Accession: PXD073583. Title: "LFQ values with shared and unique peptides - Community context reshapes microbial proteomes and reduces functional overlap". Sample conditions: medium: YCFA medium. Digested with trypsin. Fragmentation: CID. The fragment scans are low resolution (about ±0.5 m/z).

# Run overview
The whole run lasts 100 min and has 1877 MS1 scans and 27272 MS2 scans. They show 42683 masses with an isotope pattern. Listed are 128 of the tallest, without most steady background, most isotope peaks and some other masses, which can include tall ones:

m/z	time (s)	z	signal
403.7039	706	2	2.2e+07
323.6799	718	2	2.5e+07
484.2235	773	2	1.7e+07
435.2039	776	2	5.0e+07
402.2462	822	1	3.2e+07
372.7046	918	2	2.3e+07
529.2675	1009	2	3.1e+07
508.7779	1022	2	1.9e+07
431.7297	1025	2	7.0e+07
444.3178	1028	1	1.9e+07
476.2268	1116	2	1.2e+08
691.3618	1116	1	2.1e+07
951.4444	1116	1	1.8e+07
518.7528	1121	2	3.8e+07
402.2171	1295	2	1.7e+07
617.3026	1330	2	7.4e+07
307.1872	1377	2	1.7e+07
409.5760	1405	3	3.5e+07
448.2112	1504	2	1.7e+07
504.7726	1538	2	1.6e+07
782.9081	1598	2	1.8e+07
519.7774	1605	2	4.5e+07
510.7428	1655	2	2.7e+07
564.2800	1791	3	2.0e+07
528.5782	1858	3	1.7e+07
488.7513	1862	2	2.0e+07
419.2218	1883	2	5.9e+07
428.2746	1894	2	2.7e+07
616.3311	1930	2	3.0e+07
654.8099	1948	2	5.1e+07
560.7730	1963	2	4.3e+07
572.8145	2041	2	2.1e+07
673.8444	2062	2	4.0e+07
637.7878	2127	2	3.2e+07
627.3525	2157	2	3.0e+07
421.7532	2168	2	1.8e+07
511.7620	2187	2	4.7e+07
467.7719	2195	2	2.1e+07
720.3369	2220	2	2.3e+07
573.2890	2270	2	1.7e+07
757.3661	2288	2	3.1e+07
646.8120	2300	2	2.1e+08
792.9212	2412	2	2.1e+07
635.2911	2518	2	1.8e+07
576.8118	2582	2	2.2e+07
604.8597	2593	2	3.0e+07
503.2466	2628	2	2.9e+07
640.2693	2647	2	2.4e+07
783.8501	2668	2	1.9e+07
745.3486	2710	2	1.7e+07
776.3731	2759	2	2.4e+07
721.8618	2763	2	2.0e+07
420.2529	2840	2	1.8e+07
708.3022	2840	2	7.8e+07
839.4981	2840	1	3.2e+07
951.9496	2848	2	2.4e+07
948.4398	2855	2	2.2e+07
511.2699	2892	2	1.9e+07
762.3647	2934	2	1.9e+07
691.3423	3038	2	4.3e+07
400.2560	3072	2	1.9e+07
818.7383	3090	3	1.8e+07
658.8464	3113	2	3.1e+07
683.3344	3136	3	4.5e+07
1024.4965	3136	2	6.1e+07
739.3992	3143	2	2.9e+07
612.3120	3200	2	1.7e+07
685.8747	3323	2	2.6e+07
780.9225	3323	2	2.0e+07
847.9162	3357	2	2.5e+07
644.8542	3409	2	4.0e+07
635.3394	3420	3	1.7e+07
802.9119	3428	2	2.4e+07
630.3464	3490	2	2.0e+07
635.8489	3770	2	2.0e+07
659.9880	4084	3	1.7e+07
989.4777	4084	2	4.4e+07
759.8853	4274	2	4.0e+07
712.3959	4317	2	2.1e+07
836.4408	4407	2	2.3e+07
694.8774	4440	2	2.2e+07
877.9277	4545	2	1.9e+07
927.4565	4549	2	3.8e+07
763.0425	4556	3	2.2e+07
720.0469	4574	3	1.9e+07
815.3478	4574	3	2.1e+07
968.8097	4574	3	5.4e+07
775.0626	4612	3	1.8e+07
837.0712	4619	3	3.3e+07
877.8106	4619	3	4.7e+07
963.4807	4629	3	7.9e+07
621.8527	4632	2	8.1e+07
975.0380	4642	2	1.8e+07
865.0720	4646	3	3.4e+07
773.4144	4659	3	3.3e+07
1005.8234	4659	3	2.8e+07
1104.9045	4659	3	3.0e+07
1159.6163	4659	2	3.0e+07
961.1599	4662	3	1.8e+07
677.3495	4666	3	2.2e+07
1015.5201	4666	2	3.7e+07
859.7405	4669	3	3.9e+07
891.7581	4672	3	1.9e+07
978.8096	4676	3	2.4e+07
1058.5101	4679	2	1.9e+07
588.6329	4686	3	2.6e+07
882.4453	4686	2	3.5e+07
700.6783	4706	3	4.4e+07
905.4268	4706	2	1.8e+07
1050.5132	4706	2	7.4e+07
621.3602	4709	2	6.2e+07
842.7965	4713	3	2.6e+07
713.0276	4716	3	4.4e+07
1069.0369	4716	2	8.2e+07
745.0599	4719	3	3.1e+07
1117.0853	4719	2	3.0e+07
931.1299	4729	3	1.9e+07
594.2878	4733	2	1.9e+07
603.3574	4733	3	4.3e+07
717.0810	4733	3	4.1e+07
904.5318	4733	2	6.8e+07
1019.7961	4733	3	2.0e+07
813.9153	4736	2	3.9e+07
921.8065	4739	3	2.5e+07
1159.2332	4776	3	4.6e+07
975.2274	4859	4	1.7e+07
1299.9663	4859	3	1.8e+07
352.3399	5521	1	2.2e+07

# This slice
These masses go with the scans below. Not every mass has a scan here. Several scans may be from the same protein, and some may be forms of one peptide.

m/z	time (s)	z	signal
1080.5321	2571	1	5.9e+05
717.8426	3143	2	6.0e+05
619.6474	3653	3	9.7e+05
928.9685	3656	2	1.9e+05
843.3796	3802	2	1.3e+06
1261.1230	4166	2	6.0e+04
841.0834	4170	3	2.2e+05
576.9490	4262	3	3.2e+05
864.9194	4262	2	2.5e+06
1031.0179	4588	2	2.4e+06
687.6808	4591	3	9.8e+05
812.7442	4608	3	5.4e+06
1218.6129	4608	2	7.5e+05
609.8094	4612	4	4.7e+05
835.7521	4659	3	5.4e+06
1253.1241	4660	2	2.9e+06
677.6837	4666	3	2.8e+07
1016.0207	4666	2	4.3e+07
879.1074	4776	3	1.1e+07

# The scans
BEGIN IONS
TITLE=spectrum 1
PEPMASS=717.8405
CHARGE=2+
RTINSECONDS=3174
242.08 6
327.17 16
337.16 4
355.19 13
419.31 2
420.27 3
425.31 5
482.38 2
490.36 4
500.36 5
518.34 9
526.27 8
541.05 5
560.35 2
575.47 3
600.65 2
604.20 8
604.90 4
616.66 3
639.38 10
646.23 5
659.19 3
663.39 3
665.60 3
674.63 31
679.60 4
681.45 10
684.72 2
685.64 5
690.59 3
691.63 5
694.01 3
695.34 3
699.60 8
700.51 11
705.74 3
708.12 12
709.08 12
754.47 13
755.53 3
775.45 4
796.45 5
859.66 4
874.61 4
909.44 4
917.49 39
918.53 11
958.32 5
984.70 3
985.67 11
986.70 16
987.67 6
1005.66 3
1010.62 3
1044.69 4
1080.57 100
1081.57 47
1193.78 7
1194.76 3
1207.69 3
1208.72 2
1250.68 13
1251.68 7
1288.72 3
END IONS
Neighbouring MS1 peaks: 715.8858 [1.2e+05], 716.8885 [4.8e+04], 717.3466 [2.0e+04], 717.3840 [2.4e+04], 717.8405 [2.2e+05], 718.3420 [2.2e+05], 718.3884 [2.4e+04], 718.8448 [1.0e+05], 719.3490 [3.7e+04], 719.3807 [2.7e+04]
Fragment ions:
mz,ion
242.08,b3
327.17,a4
337.16,b4-18
355.19,b4
425.31,y3
490.36,a5
500.36,b5-18
518.34,b5
526.27,y4
639.38,y5
663.39,b6-18
674.63,y11(2+)
681.45,b6
754.47,y6
755.53,y6+i
796.45,b7
909.44,b8
917.49,y7
918.53,y7+i
1010.62,b9
1080.57,y8
1081.57,y8+i
1193.78,y9
1194.76,y9+i
1250.68,y10
1251.68,y10+i
1288.72,b11
Sequence: SPGIYYDITYDK [confident, 99%]

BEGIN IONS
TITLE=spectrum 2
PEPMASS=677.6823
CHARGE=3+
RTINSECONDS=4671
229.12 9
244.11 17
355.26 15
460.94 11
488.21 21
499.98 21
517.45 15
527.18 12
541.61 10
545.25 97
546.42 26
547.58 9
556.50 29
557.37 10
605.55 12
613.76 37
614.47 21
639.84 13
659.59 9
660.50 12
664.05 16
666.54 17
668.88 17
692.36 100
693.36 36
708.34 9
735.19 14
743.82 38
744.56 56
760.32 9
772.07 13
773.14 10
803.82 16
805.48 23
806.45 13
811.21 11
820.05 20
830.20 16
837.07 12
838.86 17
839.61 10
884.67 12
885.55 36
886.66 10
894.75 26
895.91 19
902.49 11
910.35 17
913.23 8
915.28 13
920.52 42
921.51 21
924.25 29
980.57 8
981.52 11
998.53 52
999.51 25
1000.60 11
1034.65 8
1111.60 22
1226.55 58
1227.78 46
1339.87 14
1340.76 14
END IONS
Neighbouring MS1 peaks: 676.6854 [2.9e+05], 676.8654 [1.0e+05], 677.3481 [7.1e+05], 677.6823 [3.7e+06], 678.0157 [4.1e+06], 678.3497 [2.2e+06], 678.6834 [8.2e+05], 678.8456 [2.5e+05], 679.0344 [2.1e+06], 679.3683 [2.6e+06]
Fragment ions:
mz,ion
244.11,y2
355.26,b4
460.94,y8(2+)
488.21,y4
499.98,b10(2+)
517.45,y9(2+)
545.25,y5
546.42,y5+i
556.50,b11(2+)
613.76,b12(2+)
692.36,y6
693.36,y6+i
743.82,b14(2+)
805.48,y7
806.45,y7+i
830.20,b16(2+) or y15-18(2+)
838.86,y15(2+)
885.55,b17-18(2+) or b9
920.52,y8
921.51,y8+i
924.25,y17(2+)
980.57,y18(2+)
998.53,b10
999.51,b10+i
1111.60,b11
1226.55,b12
Sequence: ALGIGTNEEIIDLFGDEPK [confident, 99%]

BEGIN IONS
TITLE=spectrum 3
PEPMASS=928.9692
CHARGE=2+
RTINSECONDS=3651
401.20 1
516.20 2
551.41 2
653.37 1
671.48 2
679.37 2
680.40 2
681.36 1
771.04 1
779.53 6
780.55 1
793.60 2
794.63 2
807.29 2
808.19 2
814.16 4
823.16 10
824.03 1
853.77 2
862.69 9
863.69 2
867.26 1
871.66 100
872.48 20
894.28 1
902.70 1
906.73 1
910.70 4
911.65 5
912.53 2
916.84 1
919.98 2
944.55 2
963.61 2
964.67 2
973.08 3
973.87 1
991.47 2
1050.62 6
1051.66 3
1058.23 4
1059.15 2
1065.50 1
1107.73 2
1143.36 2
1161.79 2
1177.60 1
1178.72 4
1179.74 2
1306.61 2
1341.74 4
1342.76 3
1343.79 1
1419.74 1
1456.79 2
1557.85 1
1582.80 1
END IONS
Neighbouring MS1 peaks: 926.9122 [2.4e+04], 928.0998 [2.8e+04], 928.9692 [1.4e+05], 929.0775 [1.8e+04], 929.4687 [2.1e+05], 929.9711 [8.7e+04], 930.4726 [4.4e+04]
Fragment ions:
mz,ion
551.41,y4
680.40,y5
793.60,y6
807.29,b7
808.19,b7+i
814.16,y14-18(2+)
823.16,y14(2+)
862.69,y15-18(2+)
871.66,y15(2+)
919.98,precursor-18(2+)
963.61,y8
964.67,y8+i
1050.62,y9
1051.66,y9+i
1177.60,b11
1178.72,y10
1179.74,y10+i
1306.61,b12
1341.74,y11
1342.76,y11+i
Sequence: DPSTDYQSGLLELYKK [confident, 99%]

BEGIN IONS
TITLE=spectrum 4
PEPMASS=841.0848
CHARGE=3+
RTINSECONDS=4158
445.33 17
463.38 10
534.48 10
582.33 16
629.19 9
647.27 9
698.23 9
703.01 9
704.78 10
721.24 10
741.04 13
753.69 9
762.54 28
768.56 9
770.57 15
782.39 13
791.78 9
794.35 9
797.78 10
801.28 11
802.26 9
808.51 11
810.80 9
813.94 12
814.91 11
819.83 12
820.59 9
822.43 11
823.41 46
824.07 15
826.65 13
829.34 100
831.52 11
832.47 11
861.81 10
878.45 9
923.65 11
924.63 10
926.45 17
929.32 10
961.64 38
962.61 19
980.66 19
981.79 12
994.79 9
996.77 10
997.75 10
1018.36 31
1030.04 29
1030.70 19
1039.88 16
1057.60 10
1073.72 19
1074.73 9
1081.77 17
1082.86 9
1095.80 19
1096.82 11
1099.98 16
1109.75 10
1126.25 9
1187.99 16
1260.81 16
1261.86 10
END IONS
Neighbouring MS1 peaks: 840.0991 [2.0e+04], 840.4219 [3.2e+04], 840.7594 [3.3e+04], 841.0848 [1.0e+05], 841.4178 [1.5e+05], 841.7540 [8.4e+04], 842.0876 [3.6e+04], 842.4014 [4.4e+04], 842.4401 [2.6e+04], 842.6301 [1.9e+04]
Fragment ions:
mz,ion
463.38,y5
534.48,y6
721.24,b14(2+)
923.65,y9
961.64,y19-18(2+)
980.66,y10
981.79,y10+i
994.79,b19(2+)
996.77,b10
1018.36,y20-18(2+)
1073.72,b21(2+)
1081.77,y11
1082.86,y11+i
1095.80,b11
1096.82,b11+i
Sequence: IGGQILAEDVVDETTGEM(ox)LASAGTK [fairly confident, 90%]

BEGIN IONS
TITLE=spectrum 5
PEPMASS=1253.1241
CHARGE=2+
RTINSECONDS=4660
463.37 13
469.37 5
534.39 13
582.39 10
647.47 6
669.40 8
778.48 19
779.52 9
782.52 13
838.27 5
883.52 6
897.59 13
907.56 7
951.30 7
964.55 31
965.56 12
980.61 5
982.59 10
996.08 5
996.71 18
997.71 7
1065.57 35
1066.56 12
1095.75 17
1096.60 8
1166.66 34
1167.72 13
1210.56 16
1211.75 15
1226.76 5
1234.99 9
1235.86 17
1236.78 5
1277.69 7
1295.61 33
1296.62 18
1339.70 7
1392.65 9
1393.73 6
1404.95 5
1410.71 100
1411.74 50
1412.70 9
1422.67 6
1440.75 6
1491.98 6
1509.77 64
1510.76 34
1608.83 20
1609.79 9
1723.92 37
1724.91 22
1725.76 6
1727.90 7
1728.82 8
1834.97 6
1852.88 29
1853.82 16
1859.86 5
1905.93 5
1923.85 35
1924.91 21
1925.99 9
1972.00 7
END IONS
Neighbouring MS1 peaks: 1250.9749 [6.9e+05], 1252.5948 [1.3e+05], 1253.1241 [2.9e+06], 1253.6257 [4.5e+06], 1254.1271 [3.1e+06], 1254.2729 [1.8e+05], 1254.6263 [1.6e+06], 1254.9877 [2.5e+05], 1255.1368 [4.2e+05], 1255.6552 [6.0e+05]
Compared with scan 4, the neutral mass is about 16.00 Da lighter. The peaks in common include scan 4's b10, b11, y5 and y6. Shifted by that mass: scan 4's y9 to 907.56, y10 to 964.55, y11 to 1065.57.
Fragment ions:
mz,ion
463.37,y5
469.37,b5
534.39,y6
582.39,b6
647.47,y7
778.48,y8
779.52,y8+i
782.52,b8
897.59,b9
907.56,y9
964.55,y10
965.56,y10+i
996.71,b10
997.71,b10+i
1065.57,y11
1066.56,y11+i
1095.75,b11
1096.60,b11+i
1166.66,y12
1167.72,y12+i
1210.56,b12
1277.69,y13-18
1295.61,y13
1296.62,y13+i
1339.70,b13
1392.65,y14-18
1410.71,y14
1411.74,y14+i
1422.67,b14-18
1440.75,b14
1509.77,y15
1510.76,y15+i
1608.83,y16
1609.79,y16+i
1723.92,y17
1724.91,y17+i
1727.90,b17
1728.82,b17+i
1834.97,y18-18
1852.88,y18
1853.82,y18+i
1905.93,y19-18
1923.85,y19
1924.91,y19+i
1972.00,b19
Sequence: IGGQILAEDVVDETTGEMLASAGTK [confident, 99%]

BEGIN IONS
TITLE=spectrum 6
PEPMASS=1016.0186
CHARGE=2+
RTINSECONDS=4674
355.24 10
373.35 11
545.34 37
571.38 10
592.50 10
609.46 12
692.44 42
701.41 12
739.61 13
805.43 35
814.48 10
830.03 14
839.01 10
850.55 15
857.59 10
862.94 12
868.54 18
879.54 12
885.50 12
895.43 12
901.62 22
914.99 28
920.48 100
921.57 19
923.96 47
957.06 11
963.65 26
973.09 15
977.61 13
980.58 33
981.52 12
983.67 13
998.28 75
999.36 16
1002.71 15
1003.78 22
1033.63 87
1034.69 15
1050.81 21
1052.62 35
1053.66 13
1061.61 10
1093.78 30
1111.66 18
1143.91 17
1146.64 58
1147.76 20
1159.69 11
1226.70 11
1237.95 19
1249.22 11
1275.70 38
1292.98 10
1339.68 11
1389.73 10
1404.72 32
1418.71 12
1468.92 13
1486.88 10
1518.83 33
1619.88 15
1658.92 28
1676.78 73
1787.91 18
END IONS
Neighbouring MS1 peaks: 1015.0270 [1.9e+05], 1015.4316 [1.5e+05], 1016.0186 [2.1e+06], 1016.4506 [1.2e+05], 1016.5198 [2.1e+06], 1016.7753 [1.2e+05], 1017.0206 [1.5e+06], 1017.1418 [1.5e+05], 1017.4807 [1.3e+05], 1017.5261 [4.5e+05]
The same neutral mass as scan 2, in a different charge state and at about the same time. The peaks in common include scan 2's b11, b12, y5, y6, y7, y8, y15(2+) and y17(2+).
Fragment ions:
mz,ion
355.24,b4
373.35,y3
545.34,y5
609.46,b7-18
692.44,y6
805.43,y7
839.01,y15(2+)
868.54,b9-17
885.50,b9
895.43,y16(2+)
920.48,y8
921.57,y8+i
923.96,y17(2+)
980.58,y18(2+) or b10-18
1033.63,y9
1034.69,y9+i
1111.66,b11
1146.64,y10
1147.76,y10+i
1226.70,b12
1275.70,y11
1339.68,b13
1404.72,y12
1486.88,b14
1518.83,y13
1619.88,y14
1658.92,b16
1676.78,y15
1787.91,b17
Sequence: ALGIGTNEEIIDLFGDEPK [confident, 99%]

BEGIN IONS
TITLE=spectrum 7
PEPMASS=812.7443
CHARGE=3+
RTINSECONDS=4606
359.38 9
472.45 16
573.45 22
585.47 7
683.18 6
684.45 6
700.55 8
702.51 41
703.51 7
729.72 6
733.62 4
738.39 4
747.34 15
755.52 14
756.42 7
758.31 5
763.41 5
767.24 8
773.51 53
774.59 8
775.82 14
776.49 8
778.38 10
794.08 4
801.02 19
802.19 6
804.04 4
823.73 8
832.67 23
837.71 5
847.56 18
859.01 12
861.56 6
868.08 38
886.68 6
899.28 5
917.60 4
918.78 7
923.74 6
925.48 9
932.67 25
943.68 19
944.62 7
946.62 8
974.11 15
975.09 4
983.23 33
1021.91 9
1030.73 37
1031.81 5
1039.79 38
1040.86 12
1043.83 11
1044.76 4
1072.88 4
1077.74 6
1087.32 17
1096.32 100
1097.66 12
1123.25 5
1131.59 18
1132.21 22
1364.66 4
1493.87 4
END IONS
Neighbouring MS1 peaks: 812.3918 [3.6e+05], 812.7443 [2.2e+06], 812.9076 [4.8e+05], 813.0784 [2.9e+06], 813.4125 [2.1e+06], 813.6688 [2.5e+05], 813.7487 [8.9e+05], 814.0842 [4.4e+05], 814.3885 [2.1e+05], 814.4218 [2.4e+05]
Fragment ions:
mz,ion
359.38,y3
472.45,y4
573.45,y5
683.18,b12(2+)
684.45,y6-18
702.51,y6
703.51,y6+i
738.39,b13-18(2+)
747.34,b13(2+)
755.52,y7-18
756.42,y7-18+i
763.41,b6
773.51,y7
774.59,y7+i
775.82,b14(2+)
832.67,b15(2+)
837.71,y16(2+)
859.01,b16-18(2+)
868.08,b16(2+)
886.68,y8
917.60,b8-18
932.67,b17(2+)
943.68,y9
944.62,y9+i
974.11,b18-18(2+)
983.23,b18(2+)
1030.73,b19-18(2+)
1039.79,b19(2+)
1087.32,b20-18(2+)
1096.32,b20(2+)
1097.66,y20(2+)
1131.59,b21(2+)
1364.66,b12
1493.87,b13
Sequence: EILDEYATKDDAEGLAETILAR [confident, 99%]

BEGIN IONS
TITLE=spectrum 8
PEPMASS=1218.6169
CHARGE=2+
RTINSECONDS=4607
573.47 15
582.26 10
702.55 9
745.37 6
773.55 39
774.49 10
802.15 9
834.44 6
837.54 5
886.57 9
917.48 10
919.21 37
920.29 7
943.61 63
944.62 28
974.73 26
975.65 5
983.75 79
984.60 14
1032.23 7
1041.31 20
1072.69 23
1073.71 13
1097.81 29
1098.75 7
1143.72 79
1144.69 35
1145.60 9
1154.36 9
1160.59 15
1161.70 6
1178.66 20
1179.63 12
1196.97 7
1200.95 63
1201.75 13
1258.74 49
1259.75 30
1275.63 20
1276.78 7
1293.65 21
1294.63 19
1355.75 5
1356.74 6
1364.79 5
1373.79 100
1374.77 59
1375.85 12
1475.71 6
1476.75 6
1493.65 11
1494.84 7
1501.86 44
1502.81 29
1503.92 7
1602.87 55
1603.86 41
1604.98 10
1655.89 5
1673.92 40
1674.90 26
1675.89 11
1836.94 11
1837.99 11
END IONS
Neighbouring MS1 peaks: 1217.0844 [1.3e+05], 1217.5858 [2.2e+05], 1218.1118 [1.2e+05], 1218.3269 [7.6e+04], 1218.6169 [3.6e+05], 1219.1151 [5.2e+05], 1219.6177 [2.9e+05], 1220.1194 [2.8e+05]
Same neutral mass as scan 7, at another charge and at about the same time. The peaks in common include that scan's b13, y5, y6, y7, y8, y9, y16(2+) and y20(2+).
Fragment ions:
mz,ion
573.47,y5
582.26,b5-18
702.55,y6
745.37,b6-18
773.55,y7
774.49,y7+i
802.15,y15(2+)
834.44,b7
837.54,y16(2+)
886.57,y8
917.48,b8-18
919.21,y17(2+)
943.61,y9
944.62,y9+i
974.73,y18-18(2+) or b18-17(2+)
983.75,y18(2+)
1032.23,y19-18(2+)
1041.31,y19(2+)
1072.69,y10
1073.71,y10+i
1097.81,y20(2+)
1143.72,y11
1144.69,y11+i
1154.36,y21(2+)
1160.59,b10-18
1178.66,b10
1179.63,b10+i
1258.74,y12
1259.75,y12+i
1275.63,b11-18
1276.78,b11-18+i
1293.65,b11
1294.63,b11+i
1355.75,y13-18
1356.74,y13-17
1364.79,b12
1373.79,y13
1374.77,y13+i
1475.71,b13-18
1476.75,b13-17
1493.65,b13
1494.84,b13+i
1501.86,y14
1502.81,y14+i
1602.87,y15
1603.86,y15+i
1655.89,y16-18
1673.92,y16
1674.90,y16+i
1836.94,y17
1837.99,y17+i
Sequence: EILDEYATKDDAEGLAETILAR [fairly confident, 90%]

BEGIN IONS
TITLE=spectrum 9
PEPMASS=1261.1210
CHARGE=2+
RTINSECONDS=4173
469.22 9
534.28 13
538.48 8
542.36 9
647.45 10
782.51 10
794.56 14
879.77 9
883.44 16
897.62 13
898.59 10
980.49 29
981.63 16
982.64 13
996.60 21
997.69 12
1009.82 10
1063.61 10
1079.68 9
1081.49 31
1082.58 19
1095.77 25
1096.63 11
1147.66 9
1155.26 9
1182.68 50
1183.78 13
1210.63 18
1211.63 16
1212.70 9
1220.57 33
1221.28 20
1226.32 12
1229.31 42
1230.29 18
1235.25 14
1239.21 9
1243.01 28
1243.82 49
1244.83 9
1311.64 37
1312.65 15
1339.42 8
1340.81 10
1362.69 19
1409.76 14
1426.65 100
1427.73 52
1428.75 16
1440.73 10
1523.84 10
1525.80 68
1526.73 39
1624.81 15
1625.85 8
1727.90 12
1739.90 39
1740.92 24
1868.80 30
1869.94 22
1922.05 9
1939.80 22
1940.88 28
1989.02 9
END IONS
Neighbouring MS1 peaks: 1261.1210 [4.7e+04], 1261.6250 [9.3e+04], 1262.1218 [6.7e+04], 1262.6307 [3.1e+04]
The same neutral mass as scan 4, in a different charge state and at about the same time. Shared peaks include that scan's b10, b11, y6, y10 and y11.
Fragment ions:
mz,ion
469.22,b5
534.28,y6
647.45,y7
782.51,b8
794.56,y8
897.62,b9
898.59,b9+i
980.49,y10
981.63,y10+i
996.60,b10
997.69,b10+i
1063.61,y11-18
1081.49,y11
1082.58,y11+i
1095.77,b11
1096.63,b11+i
1147.66,y22(2+)
1182.68,y12
1183.78,y12+i
1210.63,b12
1211.63,b12+i
1311.64,y13
1312.65,y13+i
1426.65,y14
1427.73,y14+i
1440.73,b14
1523.84,b15-18
1525.80,y15
1526.73,y15+i
1624.81,y16
1625.85,y16+i
1727.90,b17
1739.90,y17
1740.92,y17+i
1868.80,y18
1869.94,y18+i
1939.80,y19
1940.88,y19+i
Sequence: IGGQILAEDVVDETTGEM(ox)LASAGTK [confident, 99%]

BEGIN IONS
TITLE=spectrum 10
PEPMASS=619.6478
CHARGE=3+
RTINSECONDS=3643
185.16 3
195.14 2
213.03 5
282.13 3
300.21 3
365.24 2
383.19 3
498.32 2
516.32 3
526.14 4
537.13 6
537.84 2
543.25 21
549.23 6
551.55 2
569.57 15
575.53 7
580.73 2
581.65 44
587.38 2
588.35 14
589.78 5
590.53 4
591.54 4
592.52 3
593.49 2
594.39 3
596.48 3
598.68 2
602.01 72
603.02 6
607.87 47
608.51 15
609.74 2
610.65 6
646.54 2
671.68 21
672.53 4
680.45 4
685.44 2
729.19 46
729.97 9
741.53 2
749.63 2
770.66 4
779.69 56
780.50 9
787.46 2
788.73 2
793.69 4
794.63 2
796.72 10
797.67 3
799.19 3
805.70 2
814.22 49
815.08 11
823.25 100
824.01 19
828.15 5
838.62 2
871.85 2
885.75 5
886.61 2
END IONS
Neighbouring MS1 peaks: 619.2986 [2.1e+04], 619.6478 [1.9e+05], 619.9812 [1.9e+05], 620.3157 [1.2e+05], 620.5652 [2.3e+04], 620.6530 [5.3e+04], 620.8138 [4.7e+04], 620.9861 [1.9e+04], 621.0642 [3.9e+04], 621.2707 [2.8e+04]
Fragment ions:
mz,ion
185.16,a2
195.14,b2-18
213.03,b2
282.13,b3-18
300.21,b3
383.19,b4-18
516.32,b5
581.65,y15(3+)
671.68,y11(2+)
680.45,y5
729.19,y12(2+)
779.69,y13(2+)
823.25,y14(2+)
Sequence: DPSTDYQSGLLELYKK [confident, 99%]

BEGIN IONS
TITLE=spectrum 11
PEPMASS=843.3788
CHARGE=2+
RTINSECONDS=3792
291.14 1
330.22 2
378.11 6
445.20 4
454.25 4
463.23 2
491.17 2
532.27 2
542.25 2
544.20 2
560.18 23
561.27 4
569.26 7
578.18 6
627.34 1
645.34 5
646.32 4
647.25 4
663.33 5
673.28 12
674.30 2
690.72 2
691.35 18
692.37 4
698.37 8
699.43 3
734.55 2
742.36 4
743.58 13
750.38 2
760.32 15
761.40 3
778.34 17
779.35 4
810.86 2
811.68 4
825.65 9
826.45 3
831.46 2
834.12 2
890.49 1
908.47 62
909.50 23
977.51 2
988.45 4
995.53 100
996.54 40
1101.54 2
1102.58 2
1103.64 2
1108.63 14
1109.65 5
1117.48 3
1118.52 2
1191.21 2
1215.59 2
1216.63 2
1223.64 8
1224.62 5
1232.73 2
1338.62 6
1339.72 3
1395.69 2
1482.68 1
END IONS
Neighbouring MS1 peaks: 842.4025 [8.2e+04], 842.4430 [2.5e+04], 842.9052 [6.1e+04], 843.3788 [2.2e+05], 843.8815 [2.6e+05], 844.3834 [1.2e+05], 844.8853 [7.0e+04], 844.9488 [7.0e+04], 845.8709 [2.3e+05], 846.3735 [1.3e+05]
Fragment ions:
mz,ion
291.14,y3
330.22,b3-18
445.20,b4-18
454.25,y4
463.23,b4
560.18,b5-18
561.27,b5-18+i
569.26,y5
578.18,b5
663.33,a6
673.28,b6-18
691.35,b6
692.37,b6+i
698.37,y6
699.43,y6+i
743.58,y13(2+)
760.32,b7-18
761.40,b7-18+i
778.34,b7
779.35,b7+i
890.49,y8-18
908.47,y8
909.50,y8+i
977.51,y9-18
988.45,b9
995.53,y9
996.54,y9+i
1108.63,y10
1109.65,y10+i
1117.48,b10
1118.52,b10+i
1223.64,y11
1224.62,y11+i
1338.62,y12
1339.72,y12+i
1395.69,b12
1482.68,b13
Sequence: EAFDDISPIEDYSGK [confident, 99%]

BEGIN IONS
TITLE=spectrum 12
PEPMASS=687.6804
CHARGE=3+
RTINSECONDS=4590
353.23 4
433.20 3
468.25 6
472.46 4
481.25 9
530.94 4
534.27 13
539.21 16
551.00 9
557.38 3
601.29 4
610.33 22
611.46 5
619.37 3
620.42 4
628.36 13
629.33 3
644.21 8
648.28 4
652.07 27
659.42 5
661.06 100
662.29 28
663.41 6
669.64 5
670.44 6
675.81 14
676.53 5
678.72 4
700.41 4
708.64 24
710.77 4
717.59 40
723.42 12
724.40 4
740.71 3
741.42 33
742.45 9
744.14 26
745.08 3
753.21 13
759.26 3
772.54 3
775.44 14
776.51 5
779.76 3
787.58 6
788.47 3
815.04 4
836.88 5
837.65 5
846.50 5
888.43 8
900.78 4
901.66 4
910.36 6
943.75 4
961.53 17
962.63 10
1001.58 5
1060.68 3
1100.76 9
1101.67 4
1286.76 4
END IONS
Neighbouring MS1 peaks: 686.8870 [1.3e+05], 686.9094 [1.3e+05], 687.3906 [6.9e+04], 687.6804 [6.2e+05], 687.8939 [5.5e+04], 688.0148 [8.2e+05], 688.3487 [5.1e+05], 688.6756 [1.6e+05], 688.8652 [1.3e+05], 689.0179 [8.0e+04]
Fragment ions:
mz,ion
353.23,b3-18
433.20,y3
468.25,b4-18
481.25,y7(2+)
530.94,y8(2+)
534.27,y4
539.21,b5-18
551.00,b10(2+)
557.38,b5
610.33,b6-18
611.46,b6-18+i
628.36,b6
629.33,b6+i
652.07,y10-18(2+)
661.06,y10(2+)
700.41,b12(2+)
708.64,y11-18(2+)
717.59,y11(2+)
723.42,b7-18
741.42,b7
742.45,b7+i
744.14,y12-18(2+)
753.21,y12(2+)
775.44,y6
776.51,y6+i
815.04,b14(2+)
961.53,y7
962.63,y7+i
1001.58,b9
1060.68,y8
1286.76,b11
Sequence: EIQDAAIPYVWIQTEER [confident, 99%]

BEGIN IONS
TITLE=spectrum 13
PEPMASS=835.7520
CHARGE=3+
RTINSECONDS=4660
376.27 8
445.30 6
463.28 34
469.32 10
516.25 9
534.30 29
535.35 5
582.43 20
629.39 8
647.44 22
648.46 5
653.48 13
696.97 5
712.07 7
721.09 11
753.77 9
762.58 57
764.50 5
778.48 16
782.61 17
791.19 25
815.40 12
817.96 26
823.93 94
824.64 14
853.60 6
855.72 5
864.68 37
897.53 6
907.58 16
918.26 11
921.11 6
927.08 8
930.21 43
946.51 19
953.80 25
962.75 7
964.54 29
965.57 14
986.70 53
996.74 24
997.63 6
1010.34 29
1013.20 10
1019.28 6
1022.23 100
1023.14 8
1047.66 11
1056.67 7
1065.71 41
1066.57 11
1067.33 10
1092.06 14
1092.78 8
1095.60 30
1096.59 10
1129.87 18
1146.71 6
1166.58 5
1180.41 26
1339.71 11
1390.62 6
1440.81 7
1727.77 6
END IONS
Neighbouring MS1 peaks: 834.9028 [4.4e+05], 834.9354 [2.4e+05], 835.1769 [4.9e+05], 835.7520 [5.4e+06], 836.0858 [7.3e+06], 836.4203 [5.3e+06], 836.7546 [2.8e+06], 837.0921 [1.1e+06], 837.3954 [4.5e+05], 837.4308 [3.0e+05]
The same neutral mass as scan 5, in a different charge state and at about the same time. Shared peaks include scan 5's b17, y5, y6, y7, y8, y9, y10 and y12.
Fragment ions:
mz,ion
376.27,y4
445.30,y5-18
463.28,y5
469.32,b5
516.25,y6-18
534.30,y6
535.35,y6+i
582.43,b6
629.39,y7-18
647.44,y7
653.48,b7
696.97,y14-18(2+)
712.07,b14-18(2+)
721.09,b14(2+)
762.58,b15-18(2+)
764.50,b8-18
778.48,y8
782.61,b8
791.19,b16-18(2+)
853.60,y17-18(2+)
855.72,b17-18(2+)
864.68,b17(2+)
897.53,b9
907.58,y9
921.11,b18-18(2+)
927.08,y18(2+)
930.21,b18(2+)
946.51,y10-18
962.75,y19(2+)
964.54,y10
965.57,y10+i
986.70,b19(2+)
996.74,b10
997.63,b10+i
1013.20,b20-18(2+)
1019.28,y20(2+)
1022.23,b20(2+)
1047.66,y11-18
1056.67,b21-18(2+)
1065.71,y11 or b21(2+)
1092.06,b22-18(2+)
1095.60,b11
1096.59,b11+i
1129.87,b23(2+)
1166.58,y12
1180.41,b24(2+)
1339.71,b13
1440.81,b14
1727.77,b17
Sequence: IGGQILAEDVVDETTGEMLASAGTK [confident, 99%]

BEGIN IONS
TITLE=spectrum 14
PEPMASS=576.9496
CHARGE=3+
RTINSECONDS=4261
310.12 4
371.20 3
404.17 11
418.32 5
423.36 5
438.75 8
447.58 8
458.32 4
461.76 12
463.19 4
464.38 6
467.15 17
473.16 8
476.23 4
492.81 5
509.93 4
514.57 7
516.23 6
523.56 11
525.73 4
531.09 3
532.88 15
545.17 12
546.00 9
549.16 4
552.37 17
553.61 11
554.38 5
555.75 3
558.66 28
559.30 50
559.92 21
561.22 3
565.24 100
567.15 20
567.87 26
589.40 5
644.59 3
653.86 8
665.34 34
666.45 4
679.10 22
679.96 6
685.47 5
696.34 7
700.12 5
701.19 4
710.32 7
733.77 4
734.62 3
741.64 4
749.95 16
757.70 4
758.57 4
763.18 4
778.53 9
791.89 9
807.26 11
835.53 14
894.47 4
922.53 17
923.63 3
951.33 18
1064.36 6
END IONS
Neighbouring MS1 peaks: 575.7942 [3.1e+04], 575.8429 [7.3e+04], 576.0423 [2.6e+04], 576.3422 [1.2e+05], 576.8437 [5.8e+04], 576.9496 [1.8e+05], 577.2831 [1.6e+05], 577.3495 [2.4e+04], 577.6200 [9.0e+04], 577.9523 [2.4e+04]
Compared with scan 3, the neutral mass is about 128.10 Da lighter. The peaks in common include scan 3's b7. Moved by the same mass: that scan's y4 to 423.36 (y3 here), y5 to 552.37 (y4 here), y6 to 665.34 (y5 here), y8 to 835.53 (y7 here), y9 to 922.53 (y8 here).
Fragment ions:
mz,ion
310.12,y2
404.17,b7(2+)
418.32,y7(2+)
423.36,y3
438.75,b8-18(2+)
447.58,b8(2+)
461.76,y8(2+)
467.15,b9-18(2+)
476.23,b9(2+)
516.23,b5
525.73,y9(2+)
532.88,b10(2+)
552.37,y4
589.40,b11(2+)
653.86,b12(2+)
665.34,y5
666.45,y5+i
679.10,b6
679.96,b6+i
710.32,b13(2+)
749.95,y13-18(2+)
778.53,y6
791.89,b14(2+)
807.26,b7
835.53,y7
894.47,b8
922.53,y8
923.63,y8+i
951.33,b9
1064.36,b10
Sequence: DPSTDYQSGLLELYK [confident, 99%]

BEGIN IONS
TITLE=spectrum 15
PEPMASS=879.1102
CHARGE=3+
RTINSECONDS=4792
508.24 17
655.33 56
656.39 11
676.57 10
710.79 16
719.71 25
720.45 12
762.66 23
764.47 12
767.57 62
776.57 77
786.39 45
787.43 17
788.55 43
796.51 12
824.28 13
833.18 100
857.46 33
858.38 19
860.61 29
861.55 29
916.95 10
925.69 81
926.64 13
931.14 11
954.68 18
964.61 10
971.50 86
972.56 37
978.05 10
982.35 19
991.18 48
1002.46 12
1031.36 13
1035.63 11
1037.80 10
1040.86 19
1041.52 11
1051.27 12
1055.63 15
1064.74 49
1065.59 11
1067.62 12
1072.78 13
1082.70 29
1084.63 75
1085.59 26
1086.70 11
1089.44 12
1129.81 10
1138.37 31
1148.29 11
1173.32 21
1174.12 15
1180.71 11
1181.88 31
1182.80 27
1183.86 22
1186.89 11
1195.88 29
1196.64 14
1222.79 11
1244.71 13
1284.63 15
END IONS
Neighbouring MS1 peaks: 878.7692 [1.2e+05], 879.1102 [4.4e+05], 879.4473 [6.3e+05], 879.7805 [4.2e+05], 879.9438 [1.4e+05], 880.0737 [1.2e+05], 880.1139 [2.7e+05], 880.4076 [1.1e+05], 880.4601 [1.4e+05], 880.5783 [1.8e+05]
Fragment ions:
mz,ion
508.24,y4
655.33,y5
656.39,y5+i
676.57,b13(2+)
767.57,b15-18(2+)
776.57,b15(2+)
786.39,y6
787.43,y6+i
833.18,b16(2+)
857.46,y7
858.38,y7+i
925.69,b18(2+)
971.50,y8
972.56,y8+i
991.18,b19(2+)
1055.63,b20-18(2+)
1064.74,b20(2+)
1084.63,y9
1085.59,y9+i
1138.37,b21(2+)
1195.88,b22(2+)
1284.63,y11
Sequence: IRPGEPLSVDSAESLINAMFFDAR [confident, 99%]

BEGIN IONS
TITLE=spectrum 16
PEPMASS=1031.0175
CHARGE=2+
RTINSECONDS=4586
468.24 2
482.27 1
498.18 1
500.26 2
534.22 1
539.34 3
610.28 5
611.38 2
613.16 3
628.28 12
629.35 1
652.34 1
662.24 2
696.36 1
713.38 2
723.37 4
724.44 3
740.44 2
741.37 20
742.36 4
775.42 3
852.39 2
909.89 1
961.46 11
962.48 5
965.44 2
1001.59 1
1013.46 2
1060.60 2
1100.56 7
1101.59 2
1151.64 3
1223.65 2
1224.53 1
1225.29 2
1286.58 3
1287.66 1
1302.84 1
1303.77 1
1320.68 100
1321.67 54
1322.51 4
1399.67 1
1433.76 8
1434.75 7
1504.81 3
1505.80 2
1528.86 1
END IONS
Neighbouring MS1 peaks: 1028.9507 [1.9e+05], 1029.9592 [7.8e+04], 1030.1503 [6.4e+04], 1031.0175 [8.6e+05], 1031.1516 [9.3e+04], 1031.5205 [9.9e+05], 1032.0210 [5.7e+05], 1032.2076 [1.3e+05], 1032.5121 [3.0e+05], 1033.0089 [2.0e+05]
Same neutral mass as scan 12, in a different charge state and at about the same time. Recurring here: that scan's b6, b7, b11, y4, y6 and y7.
Fragment ions:
mz,ion
468.24,b4-18
534.22,y4
539.34,b5-18
610.28,b6-18
628.28,b6
629.35,b6+i
723.37,b7-18
741.37,b7
742.36,b7+i
775.42,y6
961.46,y7
962.48,y7+i
1100.56,b10
1101.59,b10+i
1286.58,b11
1287.66,b11+i
1320.68,y10
1321.67,y10+i
1399.67,b12
1433.76,y11
1434.75,y11+i
1504.81,y12
1505.80,y12+i
Sequence: EIQDAAIPYVWIQTEER [confident, 99%]

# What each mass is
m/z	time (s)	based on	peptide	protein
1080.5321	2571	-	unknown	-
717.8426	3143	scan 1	SPGIYYDITYDK	rpoB
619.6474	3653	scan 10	DPSTDYQSGLLELYKK	rpoB
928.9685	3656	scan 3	DPSTDYQSGLLELYKK	rpoB
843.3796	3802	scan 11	EAFDDISPIEDYSGK	rpoB
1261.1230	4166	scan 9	IGGQILAEDVVDETTGEM(ox)LASAGTK	rpoB
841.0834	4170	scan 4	IGGQILAEDVVDETTGEM(ox)LASAGTK	rpoB
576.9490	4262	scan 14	DPSTDYQSGLLELYK	rpoB
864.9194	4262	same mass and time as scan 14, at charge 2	DPSTDYQSGLLELYK	rpoB
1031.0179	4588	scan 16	EIQDAAIPYVWIQTEER	rpoB
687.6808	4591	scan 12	EIQDAAIPYVWIQTEER	rpoB
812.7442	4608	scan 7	EILDEYATKDDAEGLAETILAR	rpoB
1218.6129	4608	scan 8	EILDEYATKDDAEGLAETILAR	rpoB
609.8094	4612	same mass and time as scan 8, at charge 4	EILDEYATKDDAEGLAETILAR	rpoB
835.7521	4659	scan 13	IGGQILAEDVVDETTGEMLASAGTK	rpoB
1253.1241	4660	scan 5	IGGQILAEDVVDETTGEMLASAGTK	rpoB
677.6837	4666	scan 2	ALGIGTNEEIIDLFGDEPK	rpoB
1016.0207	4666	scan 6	ALGIGTNEEIIDLFGDEPK	rpoB
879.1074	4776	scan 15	IRPGEPLSVDSAESLINAMFFDAR	rpoB

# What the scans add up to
- Scans 1, 2, 3, 4, 5, 6, 7, 8, 9, 10, 11, 12, 13, 14, 15 and 16: 9 peptides of DNA-directed RNA polymerase subunit beta (rpoB, A0A1M5ZRY5, Butyrivibrio fibrisolvens). These scans cover residues 49-63, 145-156, 202-220, 228-267, 289-313, 321-337 and 373-394 of its 1289 residues.